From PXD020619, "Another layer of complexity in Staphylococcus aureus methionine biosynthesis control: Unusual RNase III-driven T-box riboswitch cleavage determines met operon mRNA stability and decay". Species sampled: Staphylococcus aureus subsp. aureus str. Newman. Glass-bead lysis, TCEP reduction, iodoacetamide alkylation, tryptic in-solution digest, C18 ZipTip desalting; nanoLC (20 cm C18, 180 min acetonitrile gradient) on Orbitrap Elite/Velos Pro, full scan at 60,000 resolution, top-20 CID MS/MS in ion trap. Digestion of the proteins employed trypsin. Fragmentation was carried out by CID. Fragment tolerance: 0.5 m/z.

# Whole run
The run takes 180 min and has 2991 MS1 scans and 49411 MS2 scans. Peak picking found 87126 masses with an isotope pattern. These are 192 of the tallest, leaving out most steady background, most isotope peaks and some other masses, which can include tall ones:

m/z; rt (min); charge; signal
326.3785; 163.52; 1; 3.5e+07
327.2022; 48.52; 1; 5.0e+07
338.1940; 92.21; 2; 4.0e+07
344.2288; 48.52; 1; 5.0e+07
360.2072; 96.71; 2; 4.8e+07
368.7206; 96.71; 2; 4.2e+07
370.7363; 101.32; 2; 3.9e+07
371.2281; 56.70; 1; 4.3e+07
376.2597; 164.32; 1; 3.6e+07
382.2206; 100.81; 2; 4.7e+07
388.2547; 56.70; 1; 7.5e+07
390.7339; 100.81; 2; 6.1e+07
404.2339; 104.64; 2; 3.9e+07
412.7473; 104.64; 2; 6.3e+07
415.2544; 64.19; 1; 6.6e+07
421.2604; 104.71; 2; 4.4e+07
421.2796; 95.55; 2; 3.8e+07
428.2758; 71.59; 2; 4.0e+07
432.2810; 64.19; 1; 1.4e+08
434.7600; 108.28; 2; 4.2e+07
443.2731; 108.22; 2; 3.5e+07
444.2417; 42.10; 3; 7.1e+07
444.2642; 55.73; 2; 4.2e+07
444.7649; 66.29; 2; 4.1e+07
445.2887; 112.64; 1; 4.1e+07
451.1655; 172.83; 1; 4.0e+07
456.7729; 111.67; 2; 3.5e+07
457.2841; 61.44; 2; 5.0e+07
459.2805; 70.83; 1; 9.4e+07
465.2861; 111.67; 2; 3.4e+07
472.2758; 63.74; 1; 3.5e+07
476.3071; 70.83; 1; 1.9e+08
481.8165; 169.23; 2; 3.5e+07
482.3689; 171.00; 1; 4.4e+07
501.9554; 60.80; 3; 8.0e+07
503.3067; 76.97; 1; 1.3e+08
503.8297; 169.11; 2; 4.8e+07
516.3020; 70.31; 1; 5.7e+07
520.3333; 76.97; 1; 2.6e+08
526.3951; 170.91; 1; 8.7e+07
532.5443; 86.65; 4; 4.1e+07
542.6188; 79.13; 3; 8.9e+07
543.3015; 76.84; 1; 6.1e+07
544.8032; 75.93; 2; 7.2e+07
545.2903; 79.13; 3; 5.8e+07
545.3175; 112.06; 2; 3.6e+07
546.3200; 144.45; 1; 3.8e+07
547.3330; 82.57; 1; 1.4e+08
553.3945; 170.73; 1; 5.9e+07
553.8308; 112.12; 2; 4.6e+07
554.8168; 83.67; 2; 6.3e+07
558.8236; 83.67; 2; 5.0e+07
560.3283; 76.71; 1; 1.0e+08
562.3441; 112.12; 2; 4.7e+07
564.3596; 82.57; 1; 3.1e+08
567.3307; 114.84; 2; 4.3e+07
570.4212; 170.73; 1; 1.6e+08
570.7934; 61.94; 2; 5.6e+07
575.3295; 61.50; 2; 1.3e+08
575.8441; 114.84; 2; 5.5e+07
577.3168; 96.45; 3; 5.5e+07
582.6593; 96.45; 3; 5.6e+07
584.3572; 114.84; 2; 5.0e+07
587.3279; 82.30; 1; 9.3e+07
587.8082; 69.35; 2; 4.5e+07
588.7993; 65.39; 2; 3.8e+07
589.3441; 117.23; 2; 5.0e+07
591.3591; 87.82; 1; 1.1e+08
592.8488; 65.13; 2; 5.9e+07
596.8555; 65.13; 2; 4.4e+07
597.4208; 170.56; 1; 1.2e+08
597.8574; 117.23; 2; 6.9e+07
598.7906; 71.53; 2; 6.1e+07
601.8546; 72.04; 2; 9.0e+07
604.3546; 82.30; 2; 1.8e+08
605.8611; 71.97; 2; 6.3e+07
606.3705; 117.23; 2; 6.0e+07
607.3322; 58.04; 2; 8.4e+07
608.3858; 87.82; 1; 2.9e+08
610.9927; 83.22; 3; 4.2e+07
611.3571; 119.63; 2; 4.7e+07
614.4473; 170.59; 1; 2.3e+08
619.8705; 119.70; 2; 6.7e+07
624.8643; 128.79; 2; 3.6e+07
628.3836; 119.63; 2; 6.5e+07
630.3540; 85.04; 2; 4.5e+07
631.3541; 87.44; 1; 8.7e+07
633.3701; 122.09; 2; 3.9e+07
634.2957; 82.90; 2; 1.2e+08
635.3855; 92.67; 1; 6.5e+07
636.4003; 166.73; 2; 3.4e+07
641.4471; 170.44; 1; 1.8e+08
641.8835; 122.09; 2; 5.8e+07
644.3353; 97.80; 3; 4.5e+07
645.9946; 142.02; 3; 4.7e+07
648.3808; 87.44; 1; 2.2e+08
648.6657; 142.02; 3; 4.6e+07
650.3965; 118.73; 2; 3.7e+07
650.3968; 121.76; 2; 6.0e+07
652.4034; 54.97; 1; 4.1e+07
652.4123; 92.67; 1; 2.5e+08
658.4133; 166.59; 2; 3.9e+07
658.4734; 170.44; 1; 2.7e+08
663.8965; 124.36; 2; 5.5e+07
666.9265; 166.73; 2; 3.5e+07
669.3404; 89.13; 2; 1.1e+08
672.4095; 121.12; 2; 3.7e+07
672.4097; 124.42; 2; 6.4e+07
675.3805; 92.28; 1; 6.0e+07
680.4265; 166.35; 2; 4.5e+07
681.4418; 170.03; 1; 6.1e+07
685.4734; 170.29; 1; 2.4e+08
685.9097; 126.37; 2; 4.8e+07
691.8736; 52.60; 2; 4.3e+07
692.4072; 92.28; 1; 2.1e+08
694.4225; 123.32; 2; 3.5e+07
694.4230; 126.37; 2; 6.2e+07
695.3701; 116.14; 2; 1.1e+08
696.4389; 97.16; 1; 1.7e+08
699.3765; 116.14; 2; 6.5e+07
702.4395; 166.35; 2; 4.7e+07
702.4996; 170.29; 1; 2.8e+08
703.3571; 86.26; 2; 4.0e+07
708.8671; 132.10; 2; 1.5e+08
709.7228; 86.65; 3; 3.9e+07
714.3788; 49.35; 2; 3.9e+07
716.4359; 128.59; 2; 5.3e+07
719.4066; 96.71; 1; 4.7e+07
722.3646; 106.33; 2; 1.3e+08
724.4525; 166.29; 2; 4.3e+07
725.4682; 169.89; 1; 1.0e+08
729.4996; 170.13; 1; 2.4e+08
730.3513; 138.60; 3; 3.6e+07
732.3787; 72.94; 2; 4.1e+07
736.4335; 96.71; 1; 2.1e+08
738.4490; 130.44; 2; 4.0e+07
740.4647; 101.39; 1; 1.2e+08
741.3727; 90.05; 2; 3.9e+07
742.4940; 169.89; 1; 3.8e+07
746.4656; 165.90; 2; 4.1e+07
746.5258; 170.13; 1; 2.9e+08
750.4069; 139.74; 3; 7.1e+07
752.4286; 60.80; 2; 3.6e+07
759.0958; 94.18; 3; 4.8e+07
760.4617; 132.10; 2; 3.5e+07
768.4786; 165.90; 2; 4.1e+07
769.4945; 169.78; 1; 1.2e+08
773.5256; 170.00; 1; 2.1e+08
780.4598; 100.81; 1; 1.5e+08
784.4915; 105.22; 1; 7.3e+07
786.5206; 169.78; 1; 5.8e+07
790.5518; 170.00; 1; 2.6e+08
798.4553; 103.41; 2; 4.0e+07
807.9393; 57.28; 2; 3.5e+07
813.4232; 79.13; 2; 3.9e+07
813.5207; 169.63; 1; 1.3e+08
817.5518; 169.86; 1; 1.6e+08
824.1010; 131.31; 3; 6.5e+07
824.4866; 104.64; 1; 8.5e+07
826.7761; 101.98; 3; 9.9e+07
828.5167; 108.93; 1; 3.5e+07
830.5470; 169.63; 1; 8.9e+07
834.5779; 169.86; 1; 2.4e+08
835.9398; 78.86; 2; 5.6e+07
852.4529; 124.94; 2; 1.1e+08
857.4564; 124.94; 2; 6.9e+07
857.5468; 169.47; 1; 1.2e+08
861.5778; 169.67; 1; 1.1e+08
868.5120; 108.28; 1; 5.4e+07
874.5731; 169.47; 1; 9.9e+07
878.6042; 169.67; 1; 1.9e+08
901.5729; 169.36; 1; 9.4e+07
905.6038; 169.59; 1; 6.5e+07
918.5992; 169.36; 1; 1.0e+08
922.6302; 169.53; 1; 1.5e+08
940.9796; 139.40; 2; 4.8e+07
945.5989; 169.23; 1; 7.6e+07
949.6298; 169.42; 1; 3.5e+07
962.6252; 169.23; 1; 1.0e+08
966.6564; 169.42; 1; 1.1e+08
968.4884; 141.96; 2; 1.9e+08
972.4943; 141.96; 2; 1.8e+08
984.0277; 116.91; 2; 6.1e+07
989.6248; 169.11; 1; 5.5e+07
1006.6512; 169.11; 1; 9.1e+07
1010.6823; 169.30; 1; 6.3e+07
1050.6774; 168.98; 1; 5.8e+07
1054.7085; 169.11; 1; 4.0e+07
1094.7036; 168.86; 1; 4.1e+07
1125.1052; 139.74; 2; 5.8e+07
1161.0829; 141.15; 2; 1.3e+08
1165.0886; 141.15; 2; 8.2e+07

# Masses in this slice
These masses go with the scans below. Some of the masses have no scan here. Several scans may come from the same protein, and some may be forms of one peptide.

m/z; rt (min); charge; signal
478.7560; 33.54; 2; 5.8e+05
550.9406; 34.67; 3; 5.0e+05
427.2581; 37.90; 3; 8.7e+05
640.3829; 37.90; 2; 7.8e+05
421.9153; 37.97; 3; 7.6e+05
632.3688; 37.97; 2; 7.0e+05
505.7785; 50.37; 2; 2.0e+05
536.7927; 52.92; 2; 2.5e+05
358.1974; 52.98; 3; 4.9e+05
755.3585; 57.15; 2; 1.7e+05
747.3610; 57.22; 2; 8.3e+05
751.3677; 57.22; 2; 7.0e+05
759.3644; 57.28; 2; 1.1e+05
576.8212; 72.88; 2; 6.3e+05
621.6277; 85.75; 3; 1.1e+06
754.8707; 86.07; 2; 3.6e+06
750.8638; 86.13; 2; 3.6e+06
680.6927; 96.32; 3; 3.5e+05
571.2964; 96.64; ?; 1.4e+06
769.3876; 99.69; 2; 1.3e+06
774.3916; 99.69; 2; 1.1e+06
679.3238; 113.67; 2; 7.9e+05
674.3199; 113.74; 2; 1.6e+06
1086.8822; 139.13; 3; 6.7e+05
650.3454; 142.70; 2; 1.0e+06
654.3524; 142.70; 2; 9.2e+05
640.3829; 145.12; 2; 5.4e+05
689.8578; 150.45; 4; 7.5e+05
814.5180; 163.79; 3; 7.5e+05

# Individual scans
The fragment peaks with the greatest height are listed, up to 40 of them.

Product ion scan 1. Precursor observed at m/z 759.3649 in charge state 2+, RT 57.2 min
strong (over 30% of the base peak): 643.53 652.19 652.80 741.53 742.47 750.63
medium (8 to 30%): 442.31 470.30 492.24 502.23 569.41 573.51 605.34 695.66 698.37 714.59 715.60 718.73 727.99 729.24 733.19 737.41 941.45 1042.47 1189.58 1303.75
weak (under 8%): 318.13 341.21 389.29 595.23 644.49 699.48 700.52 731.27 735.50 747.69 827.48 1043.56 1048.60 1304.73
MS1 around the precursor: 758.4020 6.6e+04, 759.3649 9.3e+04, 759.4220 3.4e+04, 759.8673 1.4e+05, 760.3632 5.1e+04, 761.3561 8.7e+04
Best hit: TINM(+15.99)TNEEVEVSK(+8.01)
Match confidence: firm
Annotated peaks: 341.21 y3; 470.30 y4; 569.41 y5; 698.37 y6; 827.48 y7; 941.45 y8; 1042.47 y9; 1189.58 y10; 595.23 y10^2; 1303.75 y11; 652.19 y11^2; 1048.60 b9; 643.53 y11-H2O^2; 750.63 prec-H2O^2; 1043.56 y9 iso1; 1304.73 y11 iso1

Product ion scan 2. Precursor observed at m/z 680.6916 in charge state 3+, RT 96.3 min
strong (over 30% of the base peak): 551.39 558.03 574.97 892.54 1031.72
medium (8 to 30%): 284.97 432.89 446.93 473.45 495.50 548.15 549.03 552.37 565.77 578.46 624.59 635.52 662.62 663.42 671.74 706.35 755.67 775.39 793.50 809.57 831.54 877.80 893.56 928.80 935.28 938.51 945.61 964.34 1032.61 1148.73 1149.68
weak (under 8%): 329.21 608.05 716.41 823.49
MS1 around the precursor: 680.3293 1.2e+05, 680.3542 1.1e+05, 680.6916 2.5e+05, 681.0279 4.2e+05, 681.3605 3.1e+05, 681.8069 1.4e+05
Best hit: LAEIHTQVPIDSEALFEK
Match confidence: good
Annotated peaks: 823.49 y7; 938.51 y8; 1148.73 y10; 574.97 y10^2; 624.59 y11^2; 928.80 y16^2; 964.34 y17^2; 793.50 b7; 892.54 b8; 446.93 b8^2; 495.50 b9^2; 551.39 b10^2; 809.57 b15^2; 775.39 b7-H2O; 893.56 b8 iso1; 1149.68 y10 iso1

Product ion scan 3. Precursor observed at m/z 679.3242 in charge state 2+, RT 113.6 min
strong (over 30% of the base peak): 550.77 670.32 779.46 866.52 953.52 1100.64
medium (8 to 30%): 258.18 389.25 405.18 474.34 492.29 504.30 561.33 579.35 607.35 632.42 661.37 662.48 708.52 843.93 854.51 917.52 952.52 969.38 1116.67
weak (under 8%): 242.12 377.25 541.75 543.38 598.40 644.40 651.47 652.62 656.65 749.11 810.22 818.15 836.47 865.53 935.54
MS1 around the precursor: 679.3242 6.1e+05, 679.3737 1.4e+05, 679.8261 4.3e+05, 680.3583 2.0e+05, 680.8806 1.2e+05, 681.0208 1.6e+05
Best hit: SGLFSSFQDFGR(+10.01)
Match confidence: firm
Annotated peaks: 242.12 y2; 389.25 y3; 504.30 y4; 632.42 y5; 779.46 y6; 866.52 y7; 953.52 y8; 1100.64 y9; 550.77 y9^2; 607.35 y10^2; 258.18 b3; 405.18 b4; 492.29 b5; 579.35 b6; 854.51 b8; 969.38 b9; 1116.67 b10; 935.54 y8-H2O; 541.75 y9-H2O^2; 598.40 y10-H2O^2; 474.34 b5-H2O; 561.33 b6-H2O; 708.52 b7-H2O; 836.47 b8-H2O; 952.52 b9-NH3; 377.25 a4; 670.32 prec-H2O^2

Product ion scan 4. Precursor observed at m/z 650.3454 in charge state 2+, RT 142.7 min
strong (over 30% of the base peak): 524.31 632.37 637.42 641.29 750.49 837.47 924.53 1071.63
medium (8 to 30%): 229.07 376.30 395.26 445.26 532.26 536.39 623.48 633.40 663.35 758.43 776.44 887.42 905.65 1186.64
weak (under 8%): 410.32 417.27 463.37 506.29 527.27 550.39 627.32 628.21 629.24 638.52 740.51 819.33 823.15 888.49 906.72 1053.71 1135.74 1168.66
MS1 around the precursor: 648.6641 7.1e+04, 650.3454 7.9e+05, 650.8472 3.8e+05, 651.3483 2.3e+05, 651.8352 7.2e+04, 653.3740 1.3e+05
Best hit: IDFSSILETFK
Match confidence: firm
Annotated peaks: 395.26 y3; 524.31 y4; 637.42 y5; 750.49 y6; 837.47 y7; 924.53 y8; 1071.63 y9; 536.39 y9^2; 1186.64 y10; 229.07 b2; 376.30 b3; 463.37 b4; 550.39 b5; 663.35 b6; 776.44 b7; 905.65 b8; 506.29 y4-H2O; 410.32 y7-H2O^2; 1053.71 y9-H2O; 527.27 y9-H2O^2; 1168.66 y10-H2O; 445.26 b4-H2O; 532.26 b5-H2O; 758.43 b7-H2O; 887.42 b8-H2O; 1135.74 b10-H2O; 641.29 prec-H2O^2; 638.52 y5 iso1; 906.72 b8 iso1

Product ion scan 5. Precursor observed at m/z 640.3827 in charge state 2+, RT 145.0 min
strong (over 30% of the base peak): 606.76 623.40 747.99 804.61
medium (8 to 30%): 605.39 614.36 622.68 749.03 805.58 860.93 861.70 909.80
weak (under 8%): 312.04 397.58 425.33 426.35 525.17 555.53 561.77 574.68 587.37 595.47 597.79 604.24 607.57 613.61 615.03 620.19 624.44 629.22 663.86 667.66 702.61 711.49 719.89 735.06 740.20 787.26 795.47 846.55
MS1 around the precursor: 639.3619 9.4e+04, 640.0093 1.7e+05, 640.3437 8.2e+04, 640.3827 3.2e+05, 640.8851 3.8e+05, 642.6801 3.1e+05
Best hit: no peptide assigned

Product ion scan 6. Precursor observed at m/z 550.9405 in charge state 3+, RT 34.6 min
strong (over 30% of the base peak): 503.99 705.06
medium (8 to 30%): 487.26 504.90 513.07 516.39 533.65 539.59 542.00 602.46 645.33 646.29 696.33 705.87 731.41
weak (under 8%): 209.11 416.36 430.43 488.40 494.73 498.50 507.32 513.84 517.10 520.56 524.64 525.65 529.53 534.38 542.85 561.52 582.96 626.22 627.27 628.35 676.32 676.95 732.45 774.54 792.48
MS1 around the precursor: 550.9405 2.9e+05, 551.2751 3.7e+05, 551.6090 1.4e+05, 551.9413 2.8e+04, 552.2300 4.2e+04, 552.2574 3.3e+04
Best hit: NKGTEDFKEDAIQR
Match confidence: firm
Annotated peaks: 416.36 y3; 487.26 y4; 602.46 y5; 731.41 y6; 430.43 y7^2; 503.99 y8^2; 561.52 y9^2; 676.32 y11^2; 705.06 y12^2; 645.33 b6; 792.48 b7; 582.96 b10^2; 627.27 b6-H2O; 628.35 b6-NH3; 516.39 b9-H2O^2; 696.33 y12-NH3^2 or y12-H2O^2; 646.29 b6 iso1; 732.45 y6 iso1

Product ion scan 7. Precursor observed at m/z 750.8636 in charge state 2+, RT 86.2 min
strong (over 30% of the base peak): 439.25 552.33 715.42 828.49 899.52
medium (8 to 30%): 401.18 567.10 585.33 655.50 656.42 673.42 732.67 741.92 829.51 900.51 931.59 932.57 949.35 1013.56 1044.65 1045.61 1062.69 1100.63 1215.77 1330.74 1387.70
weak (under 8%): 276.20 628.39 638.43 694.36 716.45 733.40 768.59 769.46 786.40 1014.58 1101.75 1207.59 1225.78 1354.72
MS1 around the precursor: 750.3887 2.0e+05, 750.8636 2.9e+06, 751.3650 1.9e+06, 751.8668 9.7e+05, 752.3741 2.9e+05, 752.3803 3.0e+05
Best hit: IGDDSNALYLYEK
Match confidence: firm
Annotated peaks: 276.20 y2; 439.25 y3; 552.33 y4; 715.42 y5; 828.49 y6; 899.52 y7; 1013.56 y8; 1100.63 y9; 1215.77 y10; 1330.74 y11; 1387.70 y12; 694.36 y12^2; 401.18 b4; 673.42 b7; 786.40 b8; 949.35 b9; 1062.69 b10; 1225.78 b11; 1354.72 b12; 585.33 b6-NH3; 768.59 b8-H2O; 769.46 b8-NH3; 931.59 b9-H2O; 1044.65 b10-H2O; 1045.61 b10-NH3; 1207.59 b11-H2O; 741.92 prec-H2O^2; 716.45 y5 iso1; 829.51 y6 iso1; 900.51 y7 iso1; 1014.58 y8 iso1; 1101.75 y9 iso1

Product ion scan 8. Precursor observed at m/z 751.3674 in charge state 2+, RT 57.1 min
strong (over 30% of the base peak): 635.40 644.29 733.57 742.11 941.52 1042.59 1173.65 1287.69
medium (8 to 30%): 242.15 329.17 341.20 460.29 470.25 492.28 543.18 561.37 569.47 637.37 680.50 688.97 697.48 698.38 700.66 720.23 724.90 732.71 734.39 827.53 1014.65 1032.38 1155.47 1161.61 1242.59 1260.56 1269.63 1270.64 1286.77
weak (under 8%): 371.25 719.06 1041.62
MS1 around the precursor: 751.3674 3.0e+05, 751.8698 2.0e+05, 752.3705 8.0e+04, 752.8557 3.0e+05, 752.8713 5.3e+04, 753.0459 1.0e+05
Compared with scan 1, this peptide measures about 16.00 Da lighter. The peaks in common include that scan's y3, y4, y5, y6, y7, y8 and y9. Moved by the same mass, divided by the ion's charge: that scan's b9 to 1032.38, y10 to 1173.65, y11 to 1287.69, y11^2 to 644.29.
Best hit: TINMTNEEVEVSK(+8.01)
Match confidence: firm
Annotated peaks: 242.15 y2; 341.20 y3; 470.25 y4; 569.47 y5; 698.38 y6; 827.53 y7; 941.52 y8; 1042.59 y9; 1173.65 y10; 1287.69 y11; 644.29 y11^2; 329.17 b3; 460.29 b4; 561.37 b5; 1032.38 b9; 1161.61 b10; 1260.56 b11; 680.50 y6-H2O; 1269.63 y11-H2O; 1270.64 y11-NH3; 635.40 y11-H2O^2; 543.18 b5-H2O; 1014.65 b9-H2O; 1242.59 b11-H2O; 742.11 prec-H2O^2

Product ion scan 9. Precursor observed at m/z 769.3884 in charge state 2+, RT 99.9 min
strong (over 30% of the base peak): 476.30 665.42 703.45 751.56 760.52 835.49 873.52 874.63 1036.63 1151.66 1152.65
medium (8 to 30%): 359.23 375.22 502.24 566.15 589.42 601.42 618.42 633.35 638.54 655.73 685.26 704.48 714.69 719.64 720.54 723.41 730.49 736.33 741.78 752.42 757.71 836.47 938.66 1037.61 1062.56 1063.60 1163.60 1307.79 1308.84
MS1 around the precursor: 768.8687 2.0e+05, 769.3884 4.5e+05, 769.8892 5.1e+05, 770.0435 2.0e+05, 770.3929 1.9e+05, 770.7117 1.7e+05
Best hit: VMGVDYVANITEAR
Match confidence: firm
Annotated peaks: 375.22 y3; 476.30 y4; 589.42 y5; 703.45 y6; 873.52 y8; 1036.63 y9; 1151.66 y10; 1307.79 y12; 502.24 b5; 665.42 b6; 835.49 b8; 1062.56 b10; 1163.60 b11; 359.23 a4; 760.52 prec-H2O^2; 704.48 y6 iso1; 874.63 y8 iso1; 1037.61 y9 iso1; 1063.60 b10 iso1; 1152.65 y10 iso1; 1308.84 y12 iso1

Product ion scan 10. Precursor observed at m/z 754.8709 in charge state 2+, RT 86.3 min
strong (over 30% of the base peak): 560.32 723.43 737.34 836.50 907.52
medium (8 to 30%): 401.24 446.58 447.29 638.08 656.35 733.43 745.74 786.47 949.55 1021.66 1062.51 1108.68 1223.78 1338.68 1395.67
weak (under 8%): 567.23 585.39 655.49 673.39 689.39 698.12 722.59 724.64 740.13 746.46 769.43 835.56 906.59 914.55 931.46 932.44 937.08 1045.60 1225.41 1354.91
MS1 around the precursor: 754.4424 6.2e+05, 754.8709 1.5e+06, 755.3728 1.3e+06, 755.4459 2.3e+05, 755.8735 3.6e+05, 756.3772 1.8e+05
Compared with scan 7, the neutral mass is about 8.01 Da heavier. Recurring here: that scan's b4, b7, b8, b9 and b10. Shifted by that mass: scan 7's y3 to 447.29, y4 to 560.32, y5 to 723.43, y6 to 836.50, y7 to 907.52.
Best hit: IGDDSNALYLYEK(+8.01)
Match confidence: firm
Annotated peaks: 447.29 y3; 560.32 y4; 723.43 y5; 836.50 y6; 907.52 y7; 1021.66 y8; 1108.68 y9; 1223.78 y10; 1338.68 y11; 1395.67 y12; 401.24 b4; 673.39 b7; 786.47 b8; 949.55 b9; 1062.51 b10; 689.39 y12-H2O^2; 585.39 b6-NH3; 656.35 b7-NH3; 769.43 b8-NH3; 931.46 b9-H2O; 932.44 b9-NH3; 1045.60 b10-NH3; 745.74 prec-H2O^2

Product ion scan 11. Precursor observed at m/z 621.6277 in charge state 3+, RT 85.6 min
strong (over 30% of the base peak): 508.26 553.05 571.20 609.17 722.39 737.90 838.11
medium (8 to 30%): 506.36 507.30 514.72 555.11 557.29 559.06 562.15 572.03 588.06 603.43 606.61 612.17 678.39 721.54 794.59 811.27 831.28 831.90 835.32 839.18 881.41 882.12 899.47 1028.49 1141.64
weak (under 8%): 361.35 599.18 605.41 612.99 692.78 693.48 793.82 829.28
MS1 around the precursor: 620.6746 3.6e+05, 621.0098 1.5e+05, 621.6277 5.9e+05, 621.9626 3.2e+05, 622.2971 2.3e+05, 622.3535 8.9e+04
Best hit: SIGK(+8.01)QDFDEIVDYC(+57.02)R(+10.01)
Match confidence: fair
Annotated peaks: 508.26 y3; 722.39 y5; 835.32 y6; 831.90 y13^2; 555.11 y13^3; 899.47 b8; 1028.49 b9; 514.72 b9^2; 1141.64 b10; 571.20 b10^2; 678.39 b12^2; 794.59 y12-H2O^2; 881.41 b8-H2O

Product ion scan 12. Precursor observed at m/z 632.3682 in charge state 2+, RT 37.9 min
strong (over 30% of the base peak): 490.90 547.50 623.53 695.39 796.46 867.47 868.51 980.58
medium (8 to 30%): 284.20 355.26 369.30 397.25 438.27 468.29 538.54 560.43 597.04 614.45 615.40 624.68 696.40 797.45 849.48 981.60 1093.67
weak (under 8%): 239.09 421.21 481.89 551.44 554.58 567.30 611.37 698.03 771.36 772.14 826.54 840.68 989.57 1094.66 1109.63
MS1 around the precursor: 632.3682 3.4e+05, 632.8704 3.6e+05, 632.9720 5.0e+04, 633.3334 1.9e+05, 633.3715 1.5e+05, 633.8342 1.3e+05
Best hit: AVIIATGAEYKK
Match confidence: firm
Annotated peaks: 438.27 y3; 567.30 y4; 695.39 y6; 796.46 y7; 867.47 y8; 980.58 y9; 490.90 y9^2; 1093.67 y10; 547.50 y10^2; 597.04 y11^2; 284.20 b3; 397.25 b4; 468.29 b5; 826.54 b9; 989.57 b10; 421.21 y3-NH3; 849.48 y8-H2O; 481.89 y9-H2O^2; 538.54 y10-H2O^2; 551.44 b6-H2O; 369.30 a4; 623.53 prec-H2O^2; 696.40 y6 iso1; 797.45 y7 iso1; 868.51 y8 iso1; 981.60 y9 iso1; 1094.66 y10 iso1

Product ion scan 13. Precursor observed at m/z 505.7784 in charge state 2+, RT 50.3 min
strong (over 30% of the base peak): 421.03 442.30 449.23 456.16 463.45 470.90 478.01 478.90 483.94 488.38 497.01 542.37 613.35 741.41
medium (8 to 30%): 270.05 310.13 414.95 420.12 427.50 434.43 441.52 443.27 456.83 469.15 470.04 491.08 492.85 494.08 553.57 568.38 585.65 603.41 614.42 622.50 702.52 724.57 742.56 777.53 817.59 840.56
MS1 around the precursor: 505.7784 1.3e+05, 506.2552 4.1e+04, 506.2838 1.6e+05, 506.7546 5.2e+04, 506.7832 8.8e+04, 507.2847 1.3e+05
Best hit: GLVQAVEER(+10.01)
Match confidence: firm
Annotated peaks: 443.27 y3; 542.37 y4; 613.35 y5; 741.41 y6; 840.56 y7; 421.03 y7^2; 568.38 b6; 497.01 prec-H2O^2; 614.42 y5 iso1; 742.56 y6 iso1

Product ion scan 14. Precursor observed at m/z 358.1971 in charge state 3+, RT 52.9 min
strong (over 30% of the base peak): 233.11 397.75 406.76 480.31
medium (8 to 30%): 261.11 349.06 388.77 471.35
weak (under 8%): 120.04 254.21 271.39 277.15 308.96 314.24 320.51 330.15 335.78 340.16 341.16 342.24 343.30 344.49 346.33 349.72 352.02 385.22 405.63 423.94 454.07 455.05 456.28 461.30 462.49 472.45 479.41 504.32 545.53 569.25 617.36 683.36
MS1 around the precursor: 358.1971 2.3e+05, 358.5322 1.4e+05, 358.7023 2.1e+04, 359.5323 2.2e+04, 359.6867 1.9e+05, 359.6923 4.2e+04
Best hit: LFENLAHTK
Match confidence: firm
Annotated peaks: 385.22 y3; 456.28 y4; 569.25 y5; 683.36 y6; 342.24 y6^2; 406.76 y7^2; 480.31 y8^2; 261.11 b2; 504.32 b4; 617.36 b5; 397.75 y7-H2O^2; 471.35 y8-H2O^2; 233.11 a2; 120.04 immonium F

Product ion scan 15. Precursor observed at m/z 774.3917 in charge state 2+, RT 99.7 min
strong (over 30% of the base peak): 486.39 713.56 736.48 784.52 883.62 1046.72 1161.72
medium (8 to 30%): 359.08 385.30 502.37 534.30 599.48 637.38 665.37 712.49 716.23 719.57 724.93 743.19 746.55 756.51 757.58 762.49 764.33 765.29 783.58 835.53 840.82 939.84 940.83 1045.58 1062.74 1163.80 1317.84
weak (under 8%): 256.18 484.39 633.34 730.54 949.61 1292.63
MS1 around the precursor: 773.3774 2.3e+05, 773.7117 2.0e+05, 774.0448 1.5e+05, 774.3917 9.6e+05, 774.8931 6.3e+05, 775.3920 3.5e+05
Relative to scan 9, this peptide measures about 10.01 Da heavier. Recurring here: that scan's b5, b6, b8, b10 and b11. Shifted by that mass: that scan's y3 to 385.30, y4 to 486.39, y5 to 599.48, y6 to 713.56, y8 to 883.62.
Best hit: VMGVDYVANITEAR(+10.01)
Match confidence: firm
Annotated peaks: 256.18 y2; 385.30 y3; 486.39 y4; 599.48 y5; 713.56 y6; 784.52 y7; 883.62 y8; 1046.72 y9; 1161.72 y10; 1317.84 y12; 724.93 y13^2; 502.37 b5; 665.37 b6; 835.53 b8; 949.61 b9; 1062.74 b10; 1163.80 b11; 1292.63 b12; 484.39 b5-H2O; 746.55 b7-H2O; 1045.58 b10-NH3; 637.38 a6; 736.48 a7

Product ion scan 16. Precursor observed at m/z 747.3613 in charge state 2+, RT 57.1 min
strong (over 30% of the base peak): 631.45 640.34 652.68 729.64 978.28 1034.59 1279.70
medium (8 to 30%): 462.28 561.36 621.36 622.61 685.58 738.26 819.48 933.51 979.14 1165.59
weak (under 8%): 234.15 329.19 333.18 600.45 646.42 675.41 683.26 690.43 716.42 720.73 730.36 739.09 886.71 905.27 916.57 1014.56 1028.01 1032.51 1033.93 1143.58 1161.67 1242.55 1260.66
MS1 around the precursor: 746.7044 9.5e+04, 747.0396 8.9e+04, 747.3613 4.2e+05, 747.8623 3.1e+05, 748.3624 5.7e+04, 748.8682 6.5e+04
Against scan 8, this peptide measures about 8.01 Da lighter. Recurring here: that scan's b3, b9, b10 and b11. Moved by the same mass: that scan's y2 to 234.15, y3 to 333.18, y4 to 462.28, y6 to 690.43, y7 to 819.48.
Best hit: TINMTNEEVEVSK
Match confidence: firm
Annotated peaks: 234.15 y2; 333.18 y3; 462.28 y4; 690.43 y6; 819.48 y7; 933.51 y8; 1034.59 y9; 1165.59 y10; 1279.70 y11; 640.34 y11^2; 329.19 b3; 675.41 b6; 1032.51 b9; 1161.67 b10; 1260.66 b11; 631.45 y11-H2O^2; 1014.56 b9-H2O; 1143.58 b10-H2O; 1242.55 b11-H2O; 561.36 b5 or y5; 738.26 prec-H2O^2

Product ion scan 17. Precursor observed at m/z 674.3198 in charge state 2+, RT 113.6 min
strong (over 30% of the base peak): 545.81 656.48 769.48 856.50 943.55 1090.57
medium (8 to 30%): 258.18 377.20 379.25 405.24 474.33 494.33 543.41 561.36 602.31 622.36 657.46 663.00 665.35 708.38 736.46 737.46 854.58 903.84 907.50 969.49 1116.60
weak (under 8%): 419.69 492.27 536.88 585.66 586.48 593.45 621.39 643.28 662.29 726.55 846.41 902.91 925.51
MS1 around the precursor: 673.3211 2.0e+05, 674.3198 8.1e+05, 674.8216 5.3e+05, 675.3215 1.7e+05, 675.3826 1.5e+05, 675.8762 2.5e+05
Compared with scan 3, this peptide measures about 10.01 Da lighter. Shared peaks include that scan's b3, b4, b5, b8, b9 and b10. Moved by the same mass: that scan's y3 to 379.25, y4 to 494.33, y5 to 622.36, y6 to 769.48, y7 to 856.50.
Best hit: SGLFSSFQDFGR
Match confidence: firm
Annotated peaks: 379.25 y3; 494.33 y4; 622.36 y5; 769.48 y6; 856.50 y7; 943.55 y8; 1090.57 y9; 545.81 y9^2; 602.31 y10^2; 258.18 b3; 405.24 b4; 492.27 b5; 726.55 b7; 854.58 b8; 969.49 b9; 1116.60 b10; 419.69 y7-H2O^2; 925.51 y8-H2O; 536.88 y9-H2O^2; 593.45 y10-H2O^2; 474.33 b5-H2O; 561.36 b6-H2O; 708.38 b7-H2O; 377.20 a4; 665.35 prec-H2O^2

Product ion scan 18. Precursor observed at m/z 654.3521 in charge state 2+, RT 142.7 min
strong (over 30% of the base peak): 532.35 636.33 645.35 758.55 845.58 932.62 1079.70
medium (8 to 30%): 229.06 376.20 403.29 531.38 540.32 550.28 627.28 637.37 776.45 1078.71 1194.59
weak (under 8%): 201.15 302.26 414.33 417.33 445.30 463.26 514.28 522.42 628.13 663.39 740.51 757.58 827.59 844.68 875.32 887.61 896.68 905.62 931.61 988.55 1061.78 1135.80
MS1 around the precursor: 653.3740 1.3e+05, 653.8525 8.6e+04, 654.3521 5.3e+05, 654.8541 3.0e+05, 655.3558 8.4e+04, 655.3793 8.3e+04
Compared with scan 4, the neutral mass is about 8.01 Da heavier. The peaks in common include scan 4's b2, b3, b4, b5, b6, b7 and b8. Moved by the same mass: scan 4's y3 to 403.29, y4 to 532.35, y6 to 758.55, y7 to 845.58, y8 to 932.62.
Best hit: IDFSSILETFK(+8.01)
Match confidence: firm
Annotated peaks: 302.26 y2; 403.29 y3; 532.35 y4; 758.55 y6; 845.58 y7; 932.62 y8; 1079.70 y9; 540.32 y9^2; 1194.59 y10; 229.06 b2; 376.20 b3; 463.26 b4; 550.28 b5; 663.39 b6; 776.45 b7; 905.62 b8; 514.28 y4-H2O; 627.28 y5-H2O; 740.51 y6-H2O; 827.59 y7-H2O; 414.33 y7-H2O^2; 1061.78 y9-H2O; 531.38 y9-H2O^2; 445.30 b4-H2O; 887.61 b8-H2O; 988.55 b9-H2O; 1135.80 b10-H2O; 201.15 a2; 522.42 a5; 628.13 y5-H2O iso1

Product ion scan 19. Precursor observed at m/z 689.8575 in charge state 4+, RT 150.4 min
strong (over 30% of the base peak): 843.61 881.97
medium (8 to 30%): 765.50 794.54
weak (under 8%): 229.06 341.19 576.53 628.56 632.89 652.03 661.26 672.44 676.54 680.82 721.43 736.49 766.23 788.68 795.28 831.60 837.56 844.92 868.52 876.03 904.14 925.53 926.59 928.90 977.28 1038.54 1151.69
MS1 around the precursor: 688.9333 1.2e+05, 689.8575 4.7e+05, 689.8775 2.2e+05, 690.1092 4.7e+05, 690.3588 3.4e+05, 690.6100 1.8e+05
Best hit: IDFSSILETFK(+8.01)DSLSQEQEVTR(+10.01)R(+10.01)
Match confidence: firm
Annotated peaks: 876.03 y14^2; 736.49 y18^3; 765.50 y19^3; 843.61 y21^3; 881.97 y22^3; 1038.54 y17-H2O^2

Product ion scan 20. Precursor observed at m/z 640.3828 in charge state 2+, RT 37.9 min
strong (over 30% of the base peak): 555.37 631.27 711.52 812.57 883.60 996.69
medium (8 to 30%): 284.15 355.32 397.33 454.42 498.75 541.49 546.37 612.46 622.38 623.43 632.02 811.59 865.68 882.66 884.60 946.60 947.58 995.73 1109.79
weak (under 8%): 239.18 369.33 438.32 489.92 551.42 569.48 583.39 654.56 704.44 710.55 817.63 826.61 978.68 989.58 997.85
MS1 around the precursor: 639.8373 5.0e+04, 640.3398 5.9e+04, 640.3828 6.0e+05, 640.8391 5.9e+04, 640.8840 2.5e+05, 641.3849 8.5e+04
Compared with scan 12, the neutral mass is about 16.03 Da heavier. The peaks in common include scan 12's b3, b4, b9 and b10. Moved by the same mass: scan 12's y3 to 454.42, y4 to 583.39, y6 to 711.52, y7 to 812.57, y8 to 883.60.
Best hit: AVIIATGAEYK(+8.01)K(+8.01)
Match confidence: firm
Annotated peaks: 454.42 y3; 583.39 y4; 654.56 y5; 711.52 y6; 812.57 y7; 883.60 y8; 996.69 y9; 498.75 y9^2; 1109.79 y10; 555.37 y10^2; 284.15 b3; 397.33 b4; 569.48 b6; 826.61 b9; 989.58 b10; 978.68 y9-H2O; 489.92 y9-H2O^2; 551.42 b6-H2O; 369.33 a4; 541.49 a6; 631.27 prec-H2O^2; 884.60 y8 iso1; 997.85 y9 iso1

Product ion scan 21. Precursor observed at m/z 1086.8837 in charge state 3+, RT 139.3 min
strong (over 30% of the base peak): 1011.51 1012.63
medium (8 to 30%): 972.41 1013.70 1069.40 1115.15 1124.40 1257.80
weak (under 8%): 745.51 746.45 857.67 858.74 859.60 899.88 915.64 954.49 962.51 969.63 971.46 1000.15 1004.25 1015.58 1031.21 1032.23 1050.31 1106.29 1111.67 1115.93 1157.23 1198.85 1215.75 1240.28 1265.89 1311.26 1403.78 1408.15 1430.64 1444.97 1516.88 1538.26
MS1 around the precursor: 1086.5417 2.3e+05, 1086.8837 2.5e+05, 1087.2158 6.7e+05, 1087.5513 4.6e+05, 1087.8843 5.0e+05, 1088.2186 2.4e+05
Best hit: DLGITNDVGYIVTK(+8.01)DDMTTSVPGIFAAGDVR(+10.01)
Match confidence: good
Annotated peaks: 745.51 y7; 915.64 y9; 1012.63 y10; 1111.67 y11; 1198.85 y12; 1000.15 y19^2; 1106.29 y21^2; 1265.89 y24^2; 1031.21 b19^2; 1124.40 b21^2; 1257.80 b24^2; 972.41 b18-NH3^2; 1115.15 b21-H2O^2; 1013.70 y10 iso1

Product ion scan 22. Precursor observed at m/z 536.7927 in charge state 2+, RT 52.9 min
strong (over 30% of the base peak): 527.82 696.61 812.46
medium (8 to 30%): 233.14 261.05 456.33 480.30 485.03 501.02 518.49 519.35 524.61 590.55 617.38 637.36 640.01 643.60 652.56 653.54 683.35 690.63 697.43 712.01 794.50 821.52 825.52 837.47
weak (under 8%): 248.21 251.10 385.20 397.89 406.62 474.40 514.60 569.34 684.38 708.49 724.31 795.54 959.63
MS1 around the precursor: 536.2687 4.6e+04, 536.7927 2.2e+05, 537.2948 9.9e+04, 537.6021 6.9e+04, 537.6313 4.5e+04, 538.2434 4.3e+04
The same neutral mass as scan 14, in a different charge state and at about the same time. Shared peaks include scan 14's b2, b5, y3, y4, y5, y6, y7^2 and y8^2.
Best hit: LFENLAHTK
Match confidence: firm
Annotated peaks: 248.21 y2; 385.20 y3; 456.33 y4; 569.34 y5; 683.35 y6; 812.46 y7; 406.62 y7^2; 959.63 y8; 480.30 y8^2; 261.05 b2; 617.38 b5; 825.52 b7; 794.50 y7-H2O; 397.89 y7-H2O^2; 233.14 a2; 527.82 prec-H2O^2; 684.38 y6 iso1; 795.54 y7-H2O iso1

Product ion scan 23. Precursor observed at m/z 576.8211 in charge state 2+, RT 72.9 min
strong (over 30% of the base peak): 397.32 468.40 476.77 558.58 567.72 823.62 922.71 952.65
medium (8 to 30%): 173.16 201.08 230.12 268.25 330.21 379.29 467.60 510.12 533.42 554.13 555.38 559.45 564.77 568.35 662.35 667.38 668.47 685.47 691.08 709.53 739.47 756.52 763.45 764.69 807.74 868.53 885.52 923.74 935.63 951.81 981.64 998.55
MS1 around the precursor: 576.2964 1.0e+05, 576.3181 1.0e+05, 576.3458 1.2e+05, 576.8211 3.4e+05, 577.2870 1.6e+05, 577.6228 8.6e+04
Best hit: SLENQLAELK(+8.01)
Match confidence: firm
Annotated peaks: 268.25 y2; 397.32 y3; 468.40 y4; 709.53 y6; 823.62 y7; 952.65 y8; 476.77 y8^2; 533.42 y9^2; 201.08 b2; 330.21 b3; 685.47 b6; 756.52 b7; 885.52 b8; 998.55 b9; 379.29 y3-H2O; 935.63 y8-NH3; 555.38 b5-NH3; 667.38 b6-H2O; 668.47 b6-NH3; 739.47 b7-NH3; 868.53 b8-NH3; 981.64 b9-NH3; 173.16 a2; 567.72 prec-H2O^2

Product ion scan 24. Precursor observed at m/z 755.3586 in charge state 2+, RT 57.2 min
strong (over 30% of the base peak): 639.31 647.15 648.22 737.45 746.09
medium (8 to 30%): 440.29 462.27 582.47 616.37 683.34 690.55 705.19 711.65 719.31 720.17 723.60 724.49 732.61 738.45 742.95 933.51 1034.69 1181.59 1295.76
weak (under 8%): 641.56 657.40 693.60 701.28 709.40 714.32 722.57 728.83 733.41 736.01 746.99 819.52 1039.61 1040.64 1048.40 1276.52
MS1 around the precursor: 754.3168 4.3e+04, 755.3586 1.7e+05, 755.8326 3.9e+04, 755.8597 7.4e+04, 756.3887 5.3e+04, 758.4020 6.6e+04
Compared with scan 1, this peptide measures about 8.01 Da lighter. Recurring here: scan 1's b9. Moved by the same mass: that scan's y4 to 462.27, y6 to 690.55, y7 to 819.52, y8 to 933.51, y9 to 1034.69.
Best hit: TINM(+15.99)TNEEVEVSK
Match confidence: firm
Annotated peaks: 462.27 y4; 690.55 y6; 819.52 y7; 933.51 y8; 1034.69 y9; 1181.59 y10; 1295.76 y11; 648.22 y11^2; 705.19 y12^2; 1048.40 b9; 1276.52 b11; 582.47 y10-H2O^2; 746.09 prec-H2O^2

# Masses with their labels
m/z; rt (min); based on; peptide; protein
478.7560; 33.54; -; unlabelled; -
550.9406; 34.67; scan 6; NKGTEDFKEDAIQR; Allophanate hydrolase subunit 2 (A0A0H3KF20)
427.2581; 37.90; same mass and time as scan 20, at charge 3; AVIIATGAEYK(+8.01)K(+8.01); trxB
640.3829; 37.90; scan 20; AVIIATGAEYK(+8.01)K(+8.01); trxB
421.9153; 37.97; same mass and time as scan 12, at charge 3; AVIIATGAEYKK; trxB
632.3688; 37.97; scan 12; AVIIATGAEYKK; trxB
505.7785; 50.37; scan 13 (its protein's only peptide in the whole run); GLVQAVEER(+10.01); Acetyltransferase, GNAT family protein (A0A0H3KEH8) (rests on one peptide)
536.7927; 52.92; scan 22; LFENLAHTK; Allophanate hydrolase subunit 2 (A0A0H3KF20)
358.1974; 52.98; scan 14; LFENLAHTK; Allophanate hydrolase subunit 2 (A0A0H3KF20)
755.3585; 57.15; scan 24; TINM(+15.99)TNEEVEVSK; Haloacid dehalogenase-like hydrolase (A0A0H3K7X2)
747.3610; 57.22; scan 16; TINMTNEEVEVSK; Haloacid dehalogenase-like hydrolase (A0A0H3K7X2)
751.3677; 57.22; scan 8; TINMTNEEVEVSK(+8.01); Haloacid dehalogenase-like hydrolase (A0A0H3K7X2)
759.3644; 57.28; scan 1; TINM(+15.99)TNEEVEVSK(+8.01); Haloacid dehalogenase-like hydrolase (A0A0H3K7X2)
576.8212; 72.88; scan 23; SLENQLAELK(+8.01); Uncharacterized protein (A0A0H3KI87)
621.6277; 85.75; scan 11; SIGK(+8.01)QDFDEIVDYC(+57.02)R(+10.01) (uncertain); Haloacid dehalogenase-like hydrolase (A0A0H3K7X2), if the peptide is right
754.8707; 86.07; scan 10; IGDDSNALYLYEK(+8.01); ftnA
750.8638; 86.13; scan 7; IGDDSNALYLYEK; ftnA
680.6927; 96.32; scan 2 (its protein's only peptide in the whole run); LAEIHTQVPIDSEALFEK; 5'-3' exonuclease (A0A0H3K8J5) (rests on one peptide)
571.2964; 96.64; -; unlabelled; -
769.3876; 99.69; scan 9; VMGVDYVANITEAR; Haloacid dehalogenase-like hydrolase (A0A0H3K7X2)
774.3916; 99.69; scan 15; VMGVDYVANITEAR(+10.01); Haloacid dehalogenase-like hydrolase (A0A0H3K7X2)
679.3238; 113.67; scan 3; SGLFSSFQDFGR(+10.01); Allophanate hydrolase subunit 2 (A0A0H3KF20)
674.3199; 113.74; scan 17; SGLFSSFQDFGR; Allophanate hydrolase subunit 2 (A0A0H3KF20)
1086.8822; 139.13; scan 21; DLGITNDVGYIVTK(+8.01)DDMTTSVPGIFAAGDVR(+10.01); trxB
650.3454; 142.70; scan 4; IDFSSILETFK; ftnA
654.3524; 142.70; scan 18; IDFSSILETFK(+8.01); ftnA
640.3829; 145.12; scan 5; unlabelled; -
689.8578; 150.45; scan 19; IDFSSILETFK(+8.01)DSLSQEQEVTR(+10.01)R(+10.01); ftnA
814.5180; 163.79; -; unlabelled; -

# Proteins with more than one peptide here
- Scans 1, 8, 9, 15, 16 and 24: 2 peptides of Haloacid dehalogenase-like hydrolase (NWMN_1243, A0A0H3K7X2). These scans cover residues 75-87 and 153-166 of its 267 residues. Scan 11 may belong here too.
- Scans 3, 6, 14, 17 and 22: 3 peptides of Allophanate hydrolase subunit 2 (NWMN_0686, A0A0H3KF20). These scans cover residues 8-19, 164-172 and 197-210 of its 334 residues.
- Scans 4, 7, 10, 18 and 19: 3 peptides of Bacterial non-heme ferritin (ftnA, Q99SZ3). These scans cover residues 78-100 and 144-156 of its 166 residues.
- Scans 12, 20 and 21: 2 peptides of Thioredoxin reductase (trxB, P66010). These scans cover residues 106-117 and 249-279 of its 311 residues.